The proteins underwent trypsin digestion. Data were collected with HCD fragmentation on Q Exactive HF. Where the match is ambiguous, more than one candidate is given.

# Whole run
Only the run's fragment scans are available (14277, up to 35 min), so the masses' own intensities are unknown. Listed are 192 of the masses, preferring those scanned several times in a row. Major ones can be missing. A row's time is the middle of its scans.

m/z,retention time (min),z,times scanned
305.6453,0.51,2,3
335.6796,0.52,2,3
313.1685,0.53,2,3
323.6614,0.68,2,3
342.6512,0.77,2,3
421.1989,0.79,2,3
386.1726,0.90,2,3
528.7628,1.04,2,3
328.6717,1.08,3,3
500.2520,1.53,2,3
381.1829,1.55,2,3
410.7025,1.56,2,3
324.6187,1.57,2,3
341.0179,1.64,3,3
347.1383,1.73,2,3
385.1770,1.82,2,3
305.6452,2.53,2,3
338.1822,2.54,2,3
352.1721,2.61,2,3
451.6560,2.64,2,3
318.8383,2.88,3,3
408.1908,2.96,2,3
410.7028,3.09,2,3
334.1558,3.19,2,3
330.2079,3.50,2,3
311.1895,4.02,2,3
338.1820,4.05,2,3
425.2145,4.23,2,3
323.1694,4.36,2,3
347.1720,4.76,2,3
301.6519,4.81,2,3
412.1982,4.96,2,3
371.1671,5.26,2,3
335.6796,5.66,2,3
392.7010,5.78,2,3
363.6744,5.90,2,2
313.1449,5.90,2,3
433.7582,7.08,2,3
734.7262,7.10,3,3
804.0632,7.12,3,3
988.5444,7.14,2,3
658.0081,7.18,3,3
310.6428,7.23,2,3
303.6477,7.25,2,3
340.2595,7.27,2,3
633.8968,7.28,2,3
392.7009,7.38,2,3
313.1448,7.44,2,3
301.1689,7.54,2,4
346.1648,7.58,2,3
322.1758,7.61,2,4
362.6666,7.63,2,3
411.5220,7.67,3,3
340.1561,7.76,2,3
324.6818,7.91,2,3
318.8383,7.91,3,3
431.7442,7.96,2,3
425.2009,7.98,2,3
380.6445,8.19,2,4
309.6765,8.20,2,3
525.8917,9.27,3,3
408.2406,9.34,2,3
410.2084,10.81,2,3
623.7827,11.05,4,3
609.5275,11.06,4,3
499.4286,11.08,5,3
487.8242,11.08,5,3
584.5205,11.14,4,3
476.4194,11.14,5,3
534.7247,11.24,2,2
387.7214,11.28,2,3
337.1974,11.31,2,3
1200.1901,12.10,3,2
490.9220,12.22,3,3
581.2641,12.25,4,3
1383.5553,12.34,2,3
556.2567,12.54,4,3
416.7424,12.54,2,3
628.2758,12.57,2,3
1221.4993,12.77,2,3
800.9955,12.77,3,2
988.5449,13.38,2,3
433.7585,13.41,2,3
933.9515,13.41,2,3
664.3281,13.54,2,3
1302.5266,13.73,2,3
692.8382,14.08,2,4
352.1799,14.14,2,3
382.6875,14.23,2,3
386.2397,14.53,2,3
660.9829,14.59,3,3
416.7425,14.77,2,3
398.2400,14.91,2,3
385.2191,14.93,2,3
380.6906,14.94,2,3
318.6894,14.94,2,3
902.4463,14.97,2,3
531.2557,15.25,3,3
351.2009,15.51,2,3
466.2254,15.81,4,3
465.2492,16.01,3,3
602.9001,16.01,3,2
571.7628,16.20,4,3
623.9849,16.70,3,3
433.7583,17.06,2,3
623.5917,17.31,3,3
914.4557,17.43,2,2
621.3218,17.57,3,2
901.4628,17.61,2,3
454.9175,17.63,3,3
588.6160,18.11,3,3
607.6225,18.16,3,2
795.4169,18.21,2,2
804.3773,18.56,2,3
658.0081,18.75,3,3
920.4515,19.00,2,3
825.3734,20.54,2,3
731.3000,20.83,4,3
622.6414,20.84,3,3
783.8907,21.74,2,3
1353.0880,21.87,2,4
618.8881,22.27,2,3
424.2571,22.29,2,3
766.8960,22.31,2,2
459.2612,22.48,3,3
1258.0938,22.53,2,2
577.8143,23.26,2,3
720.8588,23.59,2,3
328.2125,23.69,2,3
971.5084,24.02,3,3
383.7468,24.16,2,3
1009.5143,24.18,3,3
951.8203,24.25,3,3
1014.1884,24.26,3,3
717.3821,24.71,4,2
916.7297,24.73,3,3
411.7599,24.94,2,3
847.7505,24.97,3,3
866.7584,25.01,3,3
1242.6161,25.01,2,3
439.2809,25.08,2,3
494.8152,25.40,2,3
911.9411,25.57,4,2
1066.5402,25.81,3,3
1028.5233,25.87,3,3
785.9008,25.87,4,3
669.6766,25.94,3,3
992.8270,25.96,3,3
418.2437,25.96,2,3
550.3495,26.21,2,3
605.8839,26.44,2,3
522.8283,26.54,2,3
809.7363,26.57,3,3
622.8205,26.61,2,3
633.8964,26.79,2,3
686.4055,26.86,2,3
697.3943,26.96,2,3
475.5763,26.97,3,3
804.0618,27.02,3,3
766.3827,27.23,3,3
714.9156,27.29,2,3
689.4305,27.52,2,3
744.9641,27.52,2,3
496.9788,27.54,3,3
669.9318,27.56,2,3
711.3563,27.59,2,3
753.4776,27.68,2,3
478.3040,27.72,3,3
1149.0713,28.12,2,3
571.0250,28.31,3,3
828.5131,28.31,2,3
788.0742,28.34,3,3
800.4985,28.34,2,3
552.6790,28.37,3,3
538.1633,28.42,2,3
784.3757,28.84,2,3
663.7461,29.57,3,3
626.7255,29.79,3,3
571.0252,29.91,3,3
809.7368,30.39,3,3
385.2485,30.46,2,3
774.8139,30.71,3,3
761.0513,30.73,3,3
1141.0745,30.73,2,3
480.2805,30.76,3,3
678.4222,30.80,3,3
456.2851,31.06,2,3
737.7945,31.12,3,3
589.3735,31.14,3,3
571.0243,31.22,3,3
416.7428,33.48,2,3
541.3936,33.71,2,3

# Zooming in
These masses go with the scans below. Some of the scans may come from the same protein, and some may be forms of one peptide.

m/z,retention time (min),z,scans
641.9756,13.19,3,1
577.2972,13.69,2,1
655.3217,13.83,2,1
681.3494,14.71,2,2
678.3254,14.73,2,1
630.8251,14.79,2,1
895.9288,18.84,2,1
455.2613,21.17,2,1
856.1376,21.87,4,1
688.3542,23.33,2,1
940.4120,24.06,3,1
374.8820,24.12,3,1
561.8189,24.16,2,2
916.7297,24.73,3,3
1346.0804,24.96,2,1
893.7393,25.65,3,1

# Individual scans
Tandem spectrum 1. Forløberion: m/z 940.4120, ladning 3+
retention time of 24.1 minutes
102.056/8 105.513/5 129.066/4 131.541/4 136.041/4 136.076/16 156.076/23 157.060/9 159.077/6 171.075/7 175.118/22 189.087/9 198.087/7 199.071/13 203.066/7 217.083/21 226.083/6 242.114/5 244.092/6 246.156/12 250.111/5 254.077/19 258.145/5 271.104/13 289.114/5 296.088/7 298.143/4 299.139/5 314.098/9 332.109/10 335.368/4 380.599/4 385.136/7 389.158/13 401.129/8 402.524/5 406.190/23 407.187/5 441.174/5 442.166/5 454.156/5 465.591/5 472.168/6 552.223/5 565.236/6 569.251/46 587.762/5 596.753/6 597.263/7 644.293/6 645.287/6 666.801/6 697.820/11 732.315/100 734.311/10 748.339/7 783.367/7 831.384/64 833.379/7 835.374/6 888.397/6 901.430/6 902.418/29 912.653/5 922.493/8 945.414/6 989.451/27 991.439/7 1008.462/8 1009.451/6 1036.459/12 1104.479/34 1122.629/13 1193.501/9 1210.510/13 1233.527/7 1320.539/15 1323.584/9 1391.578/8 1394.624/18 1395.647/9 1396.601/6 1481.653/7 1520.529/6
Fragment assignments: 175.118 = y1+, 246.156 = y2+, 406.190 = y3+, 569.251 = y4+, 732.315 = y5+, 831.384 = y6+, 902.418 = y7+, 989.451 = y8+, 1104.479 = y9+, 1233.527 = y10+, 389.158 = y3-NH3+, 552.223 = y4-NH3+, 159.077 = internal SA, 171.075 = internal ST-H2O, 189.087 = internal ST, 199.071 = internal SE-H2O, 203.066 = internal DS, 217.083 = internal SE, 258.145 = internal SAV, 314.098 = internal SED-H2O, 332.109 = internal SED, 102.056 = imm E, 136.076 = imm Y
First choice: KSSSATYM(+15.99)QLSTPTSEDSAVYYC(+57.02)AR
Certainty: 85%

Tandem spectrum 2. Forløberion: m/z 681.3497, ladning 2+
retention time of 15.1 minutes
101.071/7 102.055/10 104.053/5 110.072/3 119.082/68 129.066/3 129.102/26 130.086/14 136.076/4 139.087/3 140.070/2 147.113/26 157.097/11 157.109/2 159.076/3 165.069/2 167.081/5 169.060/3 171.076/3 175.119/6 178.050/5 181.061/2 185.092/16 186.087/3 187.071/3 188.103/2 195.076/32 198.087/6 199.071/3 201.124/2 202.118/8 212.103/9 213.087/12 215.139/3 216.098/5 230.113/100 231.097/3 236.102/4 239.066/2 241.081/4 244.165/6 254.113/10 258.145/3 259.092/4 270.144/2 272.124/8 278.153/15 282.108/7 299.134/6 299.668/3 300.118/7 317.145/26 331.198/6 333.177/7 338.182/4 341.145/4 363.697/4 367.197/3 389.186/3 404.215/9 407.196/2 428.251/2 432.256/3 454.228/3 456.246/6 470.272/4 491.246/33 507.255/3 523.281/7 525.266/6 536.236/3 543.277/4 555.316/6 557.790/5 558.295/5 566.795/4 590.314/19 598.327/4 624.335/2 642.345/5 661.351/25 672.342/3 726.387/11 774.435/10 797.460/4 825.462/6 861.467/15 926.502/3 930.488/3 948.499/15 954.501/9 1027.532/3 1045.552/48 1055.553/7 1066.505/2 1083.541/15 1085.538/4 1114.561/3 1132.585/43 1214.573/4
Fragment assignments: 147.113 = y1+, 333.177 = y3+, 404.215 = y4+, 491.246 = y5+, 590.314 = y6+, 661.351 = y7+, 774.435 = y8+, 861.467 = y9+, 948.499 = y10+, 1045.552 = y11+, 523.281 = y11++, 1132.585 = y12+, 566.795 = y12++, 230.113 = b2+, 317.145 = b3+, 129.102 = y1-H2O+, 130.086 = y1-NH3+, 258.145 = y2-H2O+, 930.488 = y10-H2O+, 1027.532 = y11-H2O+, 557.790 = y12-H2O++, 212.103 = b2-H2O+, 213.087 = b2-NH3+, 299.134 = b3-H2O+, 300.118 = b3-NH3+, 202.118 = a2+, 672.342 = precursor-H2O++, 129.066 = internal AG, 157.097 = internal SP-CO, 159.076 = internal SA, 167.081 = internal SP-H2O, 169.060 = internal GE-H2O, 185.092 = internal SP, 187.071 = internal GE, 188.103 = internal QS-CO, 198.087 = internal QS-H2O, 201.124 = internal SL, 216.098 = internal QS, 254.113 = internal SPS-H2O, 272.124 = internal SPS, 456.246 = internal PSSLA, 555.316 = internal PSSLAV, 101.071 = imm Q, 102.055 = imm E, 558.295 = y12-H2O++ M+1
First choice: TQSPSSLAVSAGEK
Certainty: 99%

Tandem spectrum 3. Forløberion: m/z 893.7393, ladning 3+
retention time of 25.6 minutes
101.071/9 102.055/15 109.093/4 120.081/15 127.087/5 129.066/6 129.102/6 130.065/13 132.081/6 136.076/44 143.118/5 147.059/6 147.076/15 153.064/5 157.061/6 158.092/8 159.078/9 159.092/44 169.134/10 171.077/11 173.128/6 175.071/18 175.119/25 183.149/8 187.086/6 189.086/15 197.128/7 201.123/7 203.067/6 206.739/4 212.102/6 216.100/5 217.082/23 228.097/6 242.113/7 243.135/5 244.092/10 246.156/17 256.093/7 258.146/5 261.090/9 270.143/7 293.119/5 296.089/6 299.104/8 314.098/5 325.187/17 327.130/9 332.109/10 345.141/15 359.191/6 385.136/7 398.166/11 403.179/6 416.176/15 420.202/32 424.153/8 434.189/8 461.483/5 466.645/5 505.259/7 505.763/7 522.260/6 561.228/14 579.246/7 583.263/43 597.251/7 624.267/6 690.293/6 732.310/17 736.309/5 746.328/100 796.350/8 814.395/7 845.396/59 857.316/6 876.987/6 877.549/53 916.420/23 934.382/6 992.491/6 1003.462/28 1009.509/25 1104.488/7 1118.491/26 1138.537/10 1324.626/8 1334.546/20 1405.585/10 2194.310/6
Fragment assignments: 175.119 = y1+, 246.156 = y2+, 732.310 = y5+, 845.396 = y6+, 916.420 = y7+, 1003.462 = y8+, 1118.491 = y9+, 624.267 = y10++, 1334.546 = y11+, 175.071 = b2+, 434.189 = b5+, 158.092 = y1-NH3+, 157.061 = b2-H2O+, 244.092 = b3-H2O+, 345.141 = b4-H2O+, 416.176 = b5-H2O+, 147.076 = a2+, 314.098 = internal SED-H2O, 332.109 = internal SED, 102.055 = imm E, 136.076 = imm Y
First choice: SSSTALMHLN(+0.98)SLTSEDSAIYYC(+57.02)AR isolated at M+1
Certainty: 90%

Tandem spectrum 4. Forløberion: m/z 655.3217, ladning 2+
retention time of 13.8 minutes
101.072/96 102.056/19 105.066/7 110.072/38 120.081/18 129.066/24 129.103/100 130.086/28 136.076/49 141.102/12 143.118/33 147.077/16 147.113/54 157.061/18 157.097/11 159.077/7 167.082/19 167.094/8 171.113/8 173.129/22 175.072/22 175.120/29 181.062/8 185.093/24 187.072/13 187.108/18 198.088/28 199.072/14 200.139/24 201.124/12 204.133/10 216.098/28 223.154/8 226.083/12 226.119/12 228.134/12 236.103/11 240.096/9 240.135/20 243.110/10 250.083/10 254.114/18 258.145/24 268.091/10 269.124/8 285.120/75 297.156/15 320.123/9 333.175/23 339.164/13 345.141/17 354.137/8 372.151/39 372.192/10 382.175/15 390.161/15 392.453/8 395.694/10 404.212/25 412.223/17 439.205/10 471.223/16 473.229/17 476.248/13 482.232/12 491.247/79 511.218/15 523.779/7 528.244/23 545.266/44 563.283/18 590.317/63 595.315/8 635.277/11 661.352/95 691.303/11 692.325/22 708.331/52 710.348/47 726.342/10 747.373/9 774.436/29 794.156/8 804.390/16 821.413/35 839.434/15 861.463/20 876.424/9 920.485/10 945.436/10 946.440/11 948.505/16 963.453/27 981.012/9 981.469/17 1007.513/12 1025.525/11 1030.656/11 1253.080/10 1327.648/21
Fragment assignments: 147.113 = y1+, 476.248 = y4+, 545.266 = y5+, 708.331 = y6+, 821.413 = y7+, 920.485 = y8+, 1007.513 = y9+, 175.072 = b2+, 390.161 = b4+, 129.103 = y1-H2O+, 130.086 = y1-NH3+, 258.145 = y2-NH3+, 372.192 = y3-NH3+, 528.244 = y5-NH3+, 691.303 = y6-NH3+, 804.390 = y7-NH3+, 157.061 = b2-H2O+, 285.120 = b3-H2O+, 372.151 = b4-H2O+, 471.223 = b5-H2O+, 747.373 = b7-H2O+, 147.077 = a2+, 320.123 = internal YS(-18.01)S, 101.072 = imm Q, 136.076 = imm Y
First choice: SSQSVLYS(-18.01)SNQK
Certainty: 85%

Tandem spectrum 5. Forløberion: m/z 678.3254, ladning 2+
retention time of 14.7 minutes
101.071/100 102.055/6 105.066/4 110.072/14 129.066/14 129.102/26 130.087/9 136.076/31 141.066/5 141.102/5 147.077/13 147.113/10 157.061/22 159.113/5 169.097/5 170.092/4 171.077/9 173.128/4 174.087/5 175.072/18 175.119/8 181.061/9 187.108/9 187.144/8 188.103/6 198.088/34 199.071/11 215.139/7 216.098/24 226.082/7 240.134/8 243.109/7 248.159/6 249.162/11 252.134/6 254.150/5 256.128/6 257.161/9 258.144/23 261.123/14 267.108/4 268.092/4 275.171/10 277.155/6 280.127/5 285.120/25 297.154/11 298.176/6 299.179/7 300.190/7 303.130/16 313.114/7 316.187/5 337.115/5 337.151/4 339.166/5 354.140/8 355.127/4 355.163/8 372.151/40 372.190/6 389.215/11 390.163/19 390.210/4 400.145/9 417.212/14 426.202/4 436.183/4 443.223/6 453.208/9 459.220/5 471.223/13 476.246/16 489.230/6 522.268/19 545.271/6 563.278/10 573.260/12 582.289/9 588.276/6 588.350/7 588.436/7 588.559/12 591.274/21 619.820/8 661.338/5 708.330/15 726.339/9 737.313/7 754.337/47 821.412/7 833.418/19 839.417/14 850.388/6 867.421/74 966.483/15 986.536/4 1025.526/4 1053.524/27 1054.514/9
Relative to scan 4, the neutral mass is about 46.01 Da heavier. Recurring here: that scan's b2+, b4+, y1+ and y4+. Moved by the same mass: that scan's y5+ to 591.274, y6+ to 754.337, y7+ to 867.421, y8+ to 966.483, y9+ to 1053.524.
Fragment assignments: 147.113 = y1+, 275.171 = y2+, 389.215 = y3+, 476.246 = y4+, 591.274 = y5+, 754.337 = y6+, 867.421 = y7+, 966.483 = y8+, 1053.524 = y9+, 175.072 = b2+, 303.130 = b3+, 390.163 = b4+, 489.230 = b5+, 129.102 = y1-H2O+, 130.087 = y1-NH3+, 257.161 = y2-H2O+, 258.144 = y2-NH3+, 372.190 = y3-NH3+, 459.220 = y4-NH3+, 573.260 = y5-H2O+, 737.313 = y6-NH3+, 850.388 = y7-NH3+, 582.289 = y10-H2O++, 157.061 = b2-H2O+, 285.120 = b3-H2O+, 372.151 = b4-H2O+, 471.223 = b5-H2O+, 147.077 = a2+, 159.113 = internal SV-CO, 169.097 = internal SV-H2O, 187.108 = internal SV, 188.103 = internal SQ-CO, 198.088 = internal SQ-H2O, 216.098 = internal SQ, 243.109 = internal NQ, 249.162 = internal LY-CO, 277.155 = internal LY, 300.190 = internal SVL, 101.071 = imm Q, 136.076 = imm Y
First choice: SSQSVLYS(+27.99)SNQK
Certainty: 90%

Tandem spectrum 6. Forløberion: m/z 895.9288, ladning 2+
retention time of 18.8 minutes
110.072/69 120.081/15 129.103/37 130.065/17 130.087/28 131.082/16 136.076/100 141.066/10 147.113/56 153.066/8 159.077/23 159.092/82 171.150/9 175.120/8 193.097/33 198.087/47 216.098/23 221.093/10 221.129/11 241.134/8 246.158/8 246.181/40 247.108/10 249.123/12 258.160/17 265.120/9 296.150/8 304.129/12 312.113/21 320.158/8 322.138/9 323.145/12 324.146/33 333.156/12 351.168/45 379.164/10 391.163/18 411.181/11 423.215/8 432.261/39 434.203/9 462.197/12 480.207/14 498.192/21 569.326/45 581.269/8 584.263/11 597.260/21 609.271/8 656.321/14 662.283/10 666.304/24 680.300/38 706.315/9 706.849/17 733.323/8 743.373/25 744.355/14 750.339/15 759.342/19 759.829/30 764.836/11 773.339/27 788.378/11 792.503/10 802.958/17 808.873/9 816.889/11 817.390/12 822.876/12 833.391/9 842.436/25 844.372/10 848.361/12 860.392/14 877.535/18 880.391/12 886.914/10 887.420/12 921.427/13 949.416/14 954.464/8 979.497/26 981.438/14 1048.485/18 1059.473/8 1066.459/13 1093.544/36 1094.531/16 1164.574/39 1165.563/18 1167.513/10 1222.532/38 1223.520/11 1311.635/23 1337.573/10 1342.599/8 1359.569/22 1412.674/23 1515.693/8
Fragment assignments: 147.113 = y1+, 246.181 = y2+, 1164.574 = y9+, 1311.635 = y10+, 656.321 = y10++, 1412.674 = y11+, 706.849 = y11++, 788.378 = y12++, 816.889 = y13++, 860.392 = y14++, 159.077 = b2+, 216.098 = b3+, 379.164 = b4+, 480.207 = b5+, 773.339 = b13++, 822.876 = b14++, 129.103 = y1-H2O+, 130.087 = y1-NH3+, 141.066 = b2-H2O+, 198.087 = b3-H2O+, 462.197 = b5-H2O+, 609.271 = b6-H2O+, 131.082 = a2+, 886.914 = precursor-H2O++, 887.420 = precursor-NH3++, 304.129 = internal GYT-H2O, 322.138 = internal GYT, 110.072 = imm H, 120.081 = imm F, 136.076 = imm Y, 159.092 = imm W, 817.390 = y13++ M+1
First choice: ASGYTFTSYWMHLVK
Certainty: 20%
Other candidates: ASGYSFT(-18.01)SYYIHWVK 20%; ASGYSFTS(-18.01)YYIHWVK 15%; ASGYS(-18.01)FTSYYIHWVK 5%

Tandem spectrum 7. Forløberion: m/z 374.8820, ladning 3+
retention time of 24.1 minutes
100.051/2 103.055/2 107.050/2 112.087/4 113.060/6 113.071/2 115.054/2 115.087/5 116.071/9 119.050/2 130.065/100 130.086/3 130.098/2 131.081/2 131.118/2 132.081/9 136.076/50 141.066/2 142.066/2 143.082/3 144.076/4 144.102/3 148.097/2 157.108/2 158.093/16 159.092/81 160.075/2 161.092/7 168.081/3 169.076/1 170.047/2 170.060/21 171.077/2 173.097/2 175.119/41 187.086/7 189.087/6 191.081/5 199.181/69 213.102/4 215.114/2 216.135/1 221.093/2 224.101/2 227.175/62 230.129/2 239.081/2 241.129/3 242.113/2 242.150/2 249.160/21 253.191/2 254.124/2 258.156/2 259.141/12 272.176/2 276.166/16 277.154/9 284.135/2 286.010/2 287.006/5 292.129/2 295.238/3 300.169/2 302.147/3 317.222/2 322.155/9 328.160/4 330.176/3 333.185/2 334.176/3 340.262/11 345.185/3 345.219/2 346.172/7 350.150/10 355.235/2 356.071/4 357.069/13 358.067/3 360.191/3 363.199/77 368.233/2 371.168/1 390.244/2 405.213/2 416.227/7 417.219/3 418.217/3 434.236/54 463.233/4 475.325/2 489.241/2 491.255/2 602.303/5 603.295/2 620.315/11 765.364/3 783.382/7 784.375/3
Fragment assignments: 175.119 = y1+, 276.166 = y2+, 363.199 = y3+, 434.236 = y4+, 620.315 = y5+, 783.382 = y6+, 227.175 = b2+, 340.262 = b3+, 157.108 = y1-H2O+, 158.093 = y1-NH3+, 258.156 = y2-H2O+, 259.141 = y2-NH3+, 345.185 = y3-H2O+, 346.172 = y3-NH3+, 173.097 = y3-H2O++, 416.227 = y4-H2O+, 602.303 = y5-H2O+, 302.147 = y5-NH3++, 765.364 = y6-H2O+, 199.181 = a2+, 161.092 = internal ST-CO, 171.077 = internal ST-H2O, 189.087 = internal ST, 249.160 = internal IY-CO, 277.154 = internal IY, 322.155 = internal YW-CO, 350.150 = internal YW, 463.233 = internal IYW, 112.087 = imm R-NH3, 136.076 = imm Y, 159.092 = imm W
First choice: LLIYWASTR
Certainty: 99%

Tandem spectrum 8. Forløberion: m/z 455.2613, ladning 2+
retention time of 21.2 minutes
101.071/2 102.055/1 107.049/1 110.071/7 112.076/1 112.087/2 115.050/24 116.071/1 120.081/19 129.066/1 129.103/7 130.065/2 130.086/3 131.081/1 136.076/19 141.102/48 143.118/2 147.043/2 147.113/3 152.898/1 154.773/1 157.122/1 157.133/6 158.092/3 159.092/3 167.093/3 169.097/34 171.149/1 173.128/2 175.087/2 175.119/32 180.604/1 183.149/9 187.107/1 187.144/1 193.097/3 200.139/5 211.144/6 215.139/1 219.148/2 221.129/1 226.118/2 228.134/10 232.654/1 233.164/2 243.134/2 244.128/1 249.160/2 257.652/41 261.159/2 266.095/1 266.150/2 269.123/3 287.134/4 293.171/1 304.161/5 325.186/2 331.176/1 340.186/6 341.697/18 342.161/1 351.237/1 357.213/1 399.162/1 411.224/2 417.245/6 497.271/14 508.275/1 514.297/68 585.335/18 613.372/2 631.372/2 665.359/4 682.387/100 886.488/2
Fragment assignments: 175.119 = y1+, 304.161 = y2+, 417.245 = y3+, 514.297 = y4+, 257.652 = y4++, 585.335 = y5+, 293.171 = y5++, 682.387 = y6+, 341.697 = y6++, 115.050 = b1+, 228.134 = b2+, 325.186 = b3+, 158.092 = y1-NH3+, 287.134 = y2-NH3+, 497.271 = y4-NH3+, 665.359 = y6-NH3+, 200.139 = a2+, 141.102 = internal PA-CO, 169.097 = internal PA, 183.149 = internal LP-CO, 211.144 = internal LP, 215.139 = internal IE-CO, 243.134 = internal IE, 266.150 = internal PAP, 340.186 = internal PIE, 411.224 = internal APIE, 508.275 = internal PAPIE, 102.055 = imm E, 112.087 = imm R-NH3
First choice: (+43.01)-ALPAPIER
Certainty: 90%

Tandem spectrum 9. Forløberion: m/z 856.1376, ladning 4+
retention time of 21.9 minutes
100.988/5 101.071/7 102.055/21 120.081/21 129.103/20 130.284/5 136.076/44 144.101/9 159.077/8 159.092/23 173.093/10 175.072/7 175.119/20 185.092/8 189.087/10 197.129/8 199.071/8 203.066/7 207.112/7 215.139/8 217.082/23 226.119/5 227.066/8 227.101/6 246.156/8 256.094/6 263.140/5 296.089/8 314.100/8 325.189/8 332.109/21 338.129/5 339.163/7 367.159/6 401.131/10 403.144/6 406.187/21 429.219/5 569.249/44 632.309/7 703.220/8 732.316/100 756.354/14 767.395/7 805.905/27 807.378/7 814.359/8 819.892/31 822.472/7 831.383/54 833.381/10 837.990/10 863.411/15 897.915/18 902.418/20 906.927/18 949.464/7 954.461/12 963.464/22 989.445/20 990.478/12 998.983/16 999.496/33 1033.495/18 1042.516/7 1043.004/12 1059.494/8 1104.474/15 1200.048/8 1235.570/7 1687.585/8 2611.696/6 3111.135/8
Fragment assignments: 175.119 = y1+, 246.156 = y2+, 406.187 = y3+, 569.249 = y4+, 732.316 = y5+, 831.383 = y6+, 902.418 = y7+, 989.445 = y8+, 1104.474 = y9+, 173.093 = b2+, 814.359 = y6-NH3+, 314.100 = internal SED-H2O, 332.109 = internal SED, 403.144 = internal EDSA, 102.055 = imm E, 136.076 = imm Y
First choice: ATLTVDKSSSATYM(+15.99)Q(+0.98)LSTPTSEDSAVYYC(+57.02)AR isolated at M+1
Certainty: 50%
Other candidates: ATLTVDKSSSATYM(+15.99)QLSTPTSEDSAVYYC(+57.02)AR isolated at M+2 35%

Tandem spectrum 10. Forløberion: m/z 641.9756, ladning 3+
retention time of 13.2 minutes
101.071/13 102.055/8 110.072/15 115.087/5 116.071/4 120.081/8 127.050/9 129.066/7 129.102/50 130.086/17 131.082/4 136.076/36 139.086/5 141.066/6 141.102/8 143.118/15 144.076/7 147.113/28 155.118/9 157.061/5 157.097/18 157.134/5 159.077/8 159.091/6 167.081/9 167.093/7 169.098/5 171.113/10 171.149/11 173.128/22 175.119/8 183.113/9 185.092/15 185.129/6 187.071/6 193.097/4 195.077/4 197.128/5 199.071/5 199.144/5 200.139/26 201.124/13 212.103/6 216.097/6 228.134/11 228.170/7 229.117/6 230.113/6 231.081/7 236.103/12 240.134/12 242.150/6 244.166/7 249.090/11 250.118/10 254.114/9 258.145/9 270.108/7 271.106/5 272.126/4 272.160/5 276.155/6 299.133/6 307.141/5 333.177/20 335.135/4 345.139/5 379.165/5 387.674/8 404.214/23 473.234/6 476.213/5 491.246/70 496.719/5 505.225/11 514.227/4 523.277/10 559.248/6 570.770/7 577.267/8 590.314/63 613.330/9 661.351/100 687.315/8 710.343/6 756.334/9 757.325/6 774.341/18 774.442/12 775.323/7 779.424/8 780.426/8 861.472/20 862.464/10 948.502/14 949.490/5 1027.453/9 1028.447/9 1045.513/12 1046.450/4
Compared with scan 2, this peptide measures about 562.22 Da heavier. Shared peaks include that scan's y4+, y5+, y6+, y7+, y8+, y9+, y10+ and y11++.
Fragment assignments: 147.113 = y1+, 276.155 = y2+, 333.177 = y3+, 167.093 = y3++, 404.214 = y4+, 491.246 = y5+, 590.314 = y6+, 661.351 = y7+, 774.442 = y8+, 861.472 = y9+, 948.502 = y10+, 523.277 = y11++, 129.102 = y1-H2O+, 130.086 = y1-NH3+, 258.145 = y2-H2O+, 473.234 = y5-H2O+, 144.076 = a2+, 216.097 = internal SAG, 254.114 = internal SPS-H2O, 272.126 = internal SPS, 272.160 = internal SLA, 345.139 = internal SAGE, 101.071 = imm Q, 102.055 = imm E
First choice: GNIM(+15.99)MTQSPSSLAVSAGEK
Certainty: 55%
Other candidates: GNIMM(+15.99)TQSPSSLAVSAGEK 45%

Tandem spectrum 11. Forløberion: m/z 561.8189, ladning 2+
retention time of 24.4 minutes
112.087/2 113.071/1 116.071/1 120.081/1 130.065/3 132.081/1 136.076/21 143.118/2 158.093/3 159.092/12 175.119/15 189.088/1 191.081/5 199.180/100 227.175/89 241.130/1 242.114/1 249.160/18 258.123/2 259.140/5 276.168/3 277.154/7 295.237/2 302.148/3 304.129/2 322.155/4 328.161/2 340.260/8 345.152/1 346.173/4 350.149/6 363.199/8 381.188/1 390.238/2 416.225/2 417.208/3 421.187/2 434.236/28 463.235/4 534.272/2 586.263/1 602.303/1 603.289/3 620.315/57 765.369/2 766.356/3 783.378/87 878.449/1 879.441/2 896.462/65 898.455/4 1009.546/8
The same neutral mass as scan 7, in a different charge state and at about the same time. Shared peaks include that scan's b2+, b3+, y1+, y2+, y3+, y4+, y5+ and y6+.
Fragment assignments: 175.119 = y1+, 276.168 = y2+, 363.199 = y3+, 434.236 = y4+, 620.315 = y5+, 783.378 = y6+, 896.462 = y7+, 1009.546 = y8+, 227.175 = b2+, 340.260 = b3+, 158.093 = y1-NH3+, 259.140 = y2-NH3+, 346.173 = y3-NH3+, 416.225 = y4-H2O+, 417.208 = y4-NH3+, 602.303 = y5-H2O+, 603.289 = y5-NH3+, 302.148 = y5-NH3++, 765.369 = y6-H2O+, 766.356 = y6-NH3+, 878.449 = y7-H2O+, 879.441 = y7-NH3+, 199.180 = a2+, 189.088 = internal ST, 249.160 = internal IY-CO, 258.123 = internal WA, 277.154 = internal IY, 322.155 = internal YW-CO, 350.149 = internal YW, 390.238 = internal LIY, 421.187 = internal YWA, 463.235 = internal IYW, 534.272 = internal IYWA, 112.087 = imm R-NH3, 136.076 = imm Y, 159.092 = imm W
First choice: LLIYWASTR
Certainty: 99%

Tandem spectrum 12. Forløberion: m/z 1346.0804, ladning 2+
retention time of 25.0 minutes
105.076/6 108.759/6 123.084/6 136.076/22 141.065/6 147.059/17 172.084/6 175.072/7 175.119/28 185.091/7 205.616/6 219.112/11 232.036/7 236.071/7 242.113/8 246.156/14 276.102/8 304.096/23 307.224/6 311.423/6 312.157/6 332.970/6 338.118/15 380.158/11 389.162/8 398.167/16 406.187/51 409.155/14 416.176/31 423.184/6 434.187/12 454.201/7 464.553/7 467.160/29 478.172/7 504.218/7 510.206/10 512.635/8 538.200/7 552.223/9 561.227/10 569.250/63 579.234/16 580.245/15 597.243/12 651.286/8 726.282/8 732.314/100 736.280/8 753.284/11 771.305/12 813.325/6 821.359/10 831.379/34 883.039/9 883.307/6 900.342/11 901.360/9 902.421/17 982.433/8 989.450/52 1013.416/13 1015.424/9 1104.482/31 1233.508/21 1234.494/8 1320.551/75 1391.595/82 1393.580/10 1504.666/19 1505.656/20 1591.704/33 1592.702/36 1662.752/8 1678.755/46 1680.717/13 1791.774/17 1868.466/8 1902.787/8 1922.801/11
Fragment assignments: 175.119 = y1+, 246.156 = y2+, 406.187 = y3+, 569.250 = y4+, 732.314 = y5+, 831.379 = y6+, 902.421 = y7+, 989.450 = y8+, 1104.482 = y9+, 1233.508 = y10+, 1320.551 = y11+, 1391.595 = y12+, 1504.666 = y13+, 1591.704 = y14+, 175.072 = b2+, 434.187 = b5+, 597.243 = b6+, 389.162 = y3-NH3+, 552.223 = y4-NH3+, 416.176 = b5-H2O+, 579.234 = b6-H2O+, 726.282 = b7-H2O+, 276.102 = internal M(+15.99)Q, 423.184 = internal STAY, 136.076 = imm Y, 1592.702 = y14+ M+1
First choice: SSSTAYM(+15.99)QLNSLASEDSAVYYC(+57.02)AR isolated at M+1
Certainty: 90%

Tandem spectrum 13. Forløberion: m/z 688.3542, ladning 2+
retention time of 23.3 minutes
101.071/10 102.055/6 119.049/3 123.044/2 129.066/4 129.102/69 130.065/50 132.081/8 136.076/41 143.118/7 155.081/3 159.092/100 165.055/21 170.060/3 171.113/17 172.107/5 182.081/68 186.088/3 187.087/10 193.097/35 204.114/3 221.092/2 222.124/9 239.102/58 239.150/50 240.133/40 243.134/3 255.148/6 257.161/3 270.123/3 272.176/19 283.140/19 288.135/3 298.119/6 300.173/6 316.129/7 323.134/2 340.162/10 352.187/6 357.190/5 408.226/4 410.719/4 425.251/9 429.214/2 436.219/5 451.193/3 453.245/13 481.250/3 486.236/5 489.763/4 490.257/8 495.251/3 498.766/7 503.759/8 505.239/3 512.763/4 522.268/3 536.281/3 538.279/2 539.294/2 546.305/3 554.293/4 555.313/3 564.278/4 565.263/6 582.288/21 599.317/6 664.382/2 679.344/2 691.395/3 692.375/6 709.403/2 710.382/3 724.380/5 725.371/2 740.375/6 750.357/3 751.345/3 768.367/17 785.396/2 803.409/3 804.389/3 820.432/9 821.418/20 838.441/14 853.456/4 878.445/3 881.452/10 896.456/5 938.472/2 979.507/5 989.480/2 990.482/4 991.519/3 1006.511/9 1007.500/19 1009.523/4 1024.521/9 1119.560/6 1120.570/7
Fragment assignments: 182.081 = y1+, 239.102 = y2+, 352.187 = y3+, 257.161 = b2+, 539.294 = b5+, 709.403 = b7+, 838.441 = b8+, 1024.521 = b9+, 512.763 = b9++, 221.092 = y2-H2O+, 239.150 = b2-H2O+, 240.133 = b2-NH3+, 522.268 = b5-NH3+, 691.395 = b7-H2O+, 692.375 = b7-NH3+, 820.432 = b8-H2O+, 821.418 = b8-NH3+, 410.719 = b8-H2O++, 1006.511 = b9-H2O+, 1007.500 = b9-NH3+, 503.759 = b9-H2O++, 1120.570 = b10-NH3+, 101.071 = a1+, 679.344 = precursor-H2O++, 143.118 = internal GL-CO, 155.081 = internal PG, 171.113 = internal GL, 186.088 = internal GQ, 243.134 = internal LE, 272.176 = internal WI-CO, 283.140 = internal PGQ, 288.135 = internal EW-CO, 298.119 = internal EW-H2O, 300.173 = internal WI, 316.129 = internal EW, 340.162 = internal PGQG, 357.190 = internal WIG, 429.214 = internal LEW, 453.245 = internal PGQGL, 486.236 = internal GLEW, 582.288 = internal PGQGLE, 102.055 = imm E, 136.076 = imm Y, 159.092 = imm W
First choice: QKPGQGLEWIGY
Certainty: 99%

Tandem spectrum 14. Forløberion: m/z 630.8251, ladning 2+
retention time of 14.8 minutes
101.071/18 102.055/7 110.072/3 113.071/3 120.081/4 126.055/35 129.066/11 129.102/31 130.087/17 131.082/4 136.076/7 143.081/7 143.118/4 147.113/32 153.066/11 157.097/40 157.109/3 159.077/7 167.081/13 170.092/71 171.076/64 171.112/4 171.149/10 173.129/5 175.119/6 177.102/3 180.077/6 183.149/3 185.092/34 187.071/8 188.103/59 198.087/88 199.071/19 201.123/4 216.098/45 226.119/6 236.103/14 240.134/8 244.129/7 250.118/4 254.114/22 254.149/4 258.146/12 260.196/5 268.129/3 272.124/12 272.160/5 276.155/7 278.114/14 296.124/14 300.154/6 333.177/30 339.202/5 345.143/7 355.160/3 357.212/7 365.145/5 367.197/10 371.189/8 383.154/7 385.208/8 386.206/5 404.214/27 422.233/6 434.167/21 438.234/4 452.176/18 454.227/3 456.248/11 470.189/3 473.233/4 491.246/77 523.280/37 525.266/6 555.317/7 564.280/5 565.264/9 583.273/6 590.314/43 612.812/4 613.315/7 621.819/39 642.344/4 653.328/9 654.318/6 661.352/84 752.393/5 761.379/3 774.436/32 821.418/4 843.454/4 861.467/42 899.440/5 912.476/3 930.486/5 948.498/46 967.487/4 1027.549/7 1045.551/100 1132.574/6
Relative to scan 2, the neutral mass is about 101.05 Da lighter. Shared peaks include that scan's y6+, y7+, y8+, y9+, y10+, y11+, y11++ and y12+. Moved by the same mass: scan 2's b3+ to 216.098 (b2+ here).
Fragment assignments: 147.113 = y1+, 276.155 = y2+, 333.177 = y3+, 404.214 = y4+, 491.246 = y5+, 590.314 = y6+, 661.352 = y7+, 774.436 = y8+, 861.467 = y9+, 948.498 = y10+, 1045.551 = y11+, 523.280 = y11++, 1132.574 = y12+, 216.098 = b2+, 129.102 = y1-H2O+, 130.087 = y1-NH3+, 258.146 = y2-H2O+, 386.206 = y4-H2O+, 473.233 = y5-H2O+, 843.454 = y9-H2O+, 422.233 = y9-H2O++, 930.486 = y10-H2O+, 1027.549 = y11-H2O+, 198.087 = b2-H2O+, 199.071 = b2-NH3+, 296.124 = b3-NH3+, 383.154 = b4-NH3+, 470.189 = b5-NH3+, 583.273 = b6-NH3+, 653.328 = b7-H2O+, 752.393 = b8-H2O+, 967.487 = b11-H2O+, 101.071 = a1+, 188.103 = a2+, 621.819 = precursor-H2O++, 129.066 = internal AG, 131.082 = internal SA-CO, 143.118 = internal AV-CO, 157.097 = internal SP-CO, 159.077 = internal SA, 167.081 = internal SP-H2O, 171.112 = internal AV, 173.129 = internal SL-CO, 185.092 = internal SP, 187.071 = internal GE, 201.123 = internal SL, 254.114 = internal SPS-H2O, 254.149 = internal SLA-H2O, 272.124 = internal SPS, 272.160 = internal SLA, 345.143 = internal SAGE, 385.208 = internal PSSL, 456.248 = internal PSSLA, 555.317 = internal PSSLAV, 102.055 = imm E
First choice: QSPSSLAVSAGEK
Certainty: 99%

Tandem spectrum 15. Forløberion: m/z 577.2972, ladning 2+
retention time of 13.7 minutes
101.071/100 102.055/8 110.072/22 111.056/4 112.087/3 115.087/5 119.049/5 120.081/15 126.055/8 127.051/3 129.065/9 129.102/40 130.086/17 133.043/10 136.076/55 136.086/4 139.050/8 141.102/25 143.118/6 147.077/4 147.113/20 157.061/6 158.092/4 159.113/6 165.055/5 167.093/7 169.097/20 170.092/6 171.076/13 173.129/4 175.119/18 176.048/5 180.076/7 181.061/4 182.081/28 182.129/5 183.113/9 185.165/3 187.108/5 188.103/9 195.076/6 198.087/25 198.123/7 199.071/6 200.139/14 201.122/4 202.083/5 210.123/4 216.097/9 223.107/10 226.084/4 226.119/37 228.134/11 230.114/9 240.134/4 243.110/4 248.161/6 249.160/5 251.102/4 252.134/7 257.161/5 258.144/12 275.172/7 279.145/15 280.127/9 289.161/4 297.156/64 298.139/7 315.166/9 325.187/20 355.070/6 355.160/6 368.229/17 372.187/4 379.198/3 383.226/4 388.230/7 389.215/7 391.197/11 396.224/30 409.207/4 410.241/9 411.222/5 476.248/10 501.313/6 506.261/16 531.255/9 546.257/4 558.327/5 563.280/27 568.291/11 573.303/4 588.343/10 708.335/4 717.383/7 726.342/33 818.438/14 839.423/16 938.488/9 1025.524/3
Against scan 4, this peptide measures about 156.05 Da lighter. Recurring here: that scan's y1+ and y4+. Moved by the same mass: that scan's y5+ to 389.215 (y3+ here).
Fragment assignments: 147.113 = y1+, 275.172 = y2+, 389.215 = y3+, 476.248 = y4+, 563.280 = y5+, 726.342 = y6+, 839.423 = y7+, 938.488 = y8+, 1025.524 = y9+, 216.097 = b2+, 315.166 = b3+, 129.102 = y1-H2O+, 130.086 = y1-NH3+, 257.161 = y2-H2O+, 258.144 = y2-NH3+, 372.187 = y3-NH3+, 546.257 = y5-NH3+, 708.335 = y6-H2O+, 355.160 = y6-NH3++, 198.087 = b2-H2O+, 199.071 = b2-NH3+, 297.156 = b3-H2O+, 298.139 = b3-NH3+, 410.241 = b4-H2O+, 411.222 = b4-NH3+, 573.303 = b5-H2O+, 101.071 = a1+, 188.103 = a2+, 568.291 = precursor-H2O++, 159.113 = internal SV-CO, 169.097 = internal SV-H2O, 187.108 = internal SV, 202.083 = internal SN, 223.107 = internal YS-CO, 243.110 = internal NQ, 251.102 = internal YS, 136.076 = imm Y
First choice: QSVLYSSNQK
Certainty: 99%

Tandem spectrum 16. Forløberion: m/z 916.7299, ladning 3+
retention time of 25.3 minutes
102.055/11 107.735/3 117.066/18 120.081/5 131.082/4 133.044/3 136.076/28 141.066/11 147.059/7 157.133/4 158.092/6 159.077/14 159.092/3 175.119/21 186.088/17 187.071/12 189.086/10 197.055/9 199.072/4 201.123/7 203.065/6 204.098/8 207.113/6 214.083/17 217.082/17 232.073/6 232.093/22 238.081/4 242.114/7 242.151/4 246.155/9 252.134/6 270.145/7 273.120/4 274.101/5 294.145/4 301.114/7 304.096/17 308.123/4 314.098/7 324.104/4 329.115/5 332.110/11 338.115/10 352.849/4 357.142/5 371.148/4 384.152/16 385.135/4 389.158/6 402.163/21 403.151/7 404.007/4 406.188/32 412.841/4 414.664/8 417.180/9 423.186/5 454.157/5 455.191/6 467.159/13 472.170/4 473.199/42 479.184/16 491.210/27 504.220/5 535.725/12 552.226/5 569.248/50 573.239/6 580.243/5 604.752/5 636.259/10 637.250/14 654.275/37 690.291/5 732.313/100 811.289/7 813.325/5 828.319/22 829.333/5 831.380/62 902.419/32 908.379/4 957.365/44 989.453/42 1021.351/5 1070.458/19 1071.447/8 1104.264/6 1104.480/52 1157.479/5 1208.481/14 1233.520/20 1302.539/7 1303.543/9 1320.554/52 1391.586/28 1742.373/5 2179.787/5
Relative to scan 1, the neutral mass is about 71.05 Da lighter. Shared peaks include scan 1's y3+, y4+, y5+, y6+, y7+, y8+, y9+ and y10+.
Fragment assignments: 175.119 = y1+, 246.155 = y2+, 406.188 = y3+, 569.248 = y4+, 732.313 = y5+, 831.380 = y6+, 902.419 = y7+, 989.453 = y8+, 1104.480 = y9+, 1233.520 = y10+, 1320.554 = y11+, 232.093 = b2+, 491.210 = b5+, 654.275 = b6+, 158.092 = y1-NH3+, 389.158 = y3-NH3+, 552.226 = y4-NH3+, 214.083 = b2-H2O+, 301.114 = b3-H2O+, 473.199 = b5-H2O+, 636.259 = b6-H2O+, 117.066 = a1+, 204.098 = a2+, 131.082 = internal SA-CO, 141.066 = internal SA-H2O, 159.077 = internal SA, 189.086 = internal ST, 199.072 = internal SE-H2O, 201.123 = internal LS, 203.065 = internal DS, 217.082 = internal SE, 232.073 = internal C(+57.02)A, 242.151 = internal QL, 274.101 = internal DSA, 314.098 = internal SED-H2O, 324.104 = internal YC(+57.02), 332.110 = internal SED, 423.186 = internal SATY, 102.055 = imm E, 133.044 = imm C(cam), 136.076 = imm Y
First choice: (+57.02)-SSSATYM(+15.99)QLSTPTSEDSAVYYC(+57.02)AR
Certainty: 65%
Other candidates: (+57.02)-SSSATYMQLSTP(+15.99)TSEDSAVYYC(+57.02)AR 10%

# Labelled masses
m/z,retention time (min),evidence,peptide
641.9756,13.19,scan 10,GNIM(+15.99)MTQSPSSLAVSAGEK (site uncertain)
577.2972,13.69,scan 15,QSVLYSSNQK
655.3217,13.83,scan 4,SSQSVLYS(-18.01)SNQK
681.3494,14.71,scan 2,TQSPSSLAVSAGEK
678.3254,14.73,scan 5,SSQSVLYS(+27.99)SNQK
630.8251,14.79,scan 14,QSPSSLAVSAGEK
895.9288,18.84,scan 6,ASGYTFTSYWMHLVK (only a guess)
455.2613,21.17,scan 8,(+43.01)-ALPAPIER
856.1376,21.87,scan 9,ATLTVDKSSSATYM(+15.99)Q(+0.98)LSTPTSEDSAVYYC(+57.02)AR isolated at M+1 (uncertain)
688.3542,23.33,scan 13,QKPGQGLEWIGY
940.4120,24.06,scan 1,KSSSATYM(+15.99)QLSTPTSEDSAVYYC(+57.02)AR
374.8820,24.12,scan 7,LLIYWASTR
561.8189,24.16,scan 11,LLIYWASTR
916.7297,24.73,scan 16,(+57.02)-SSSATYM(+15.99)QLSTPTSEDSAVYYC(+57.02)AR (uncertain)
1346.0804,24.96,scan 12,SSSTAYM(+15.99)QLNSLASEDSAVYYC(+57.02)AR isolated at M+1
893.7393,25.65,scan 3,SSSTALMHLN(+0.98)SLTSEDSAIYYC(+57.02)AR isolated at M+1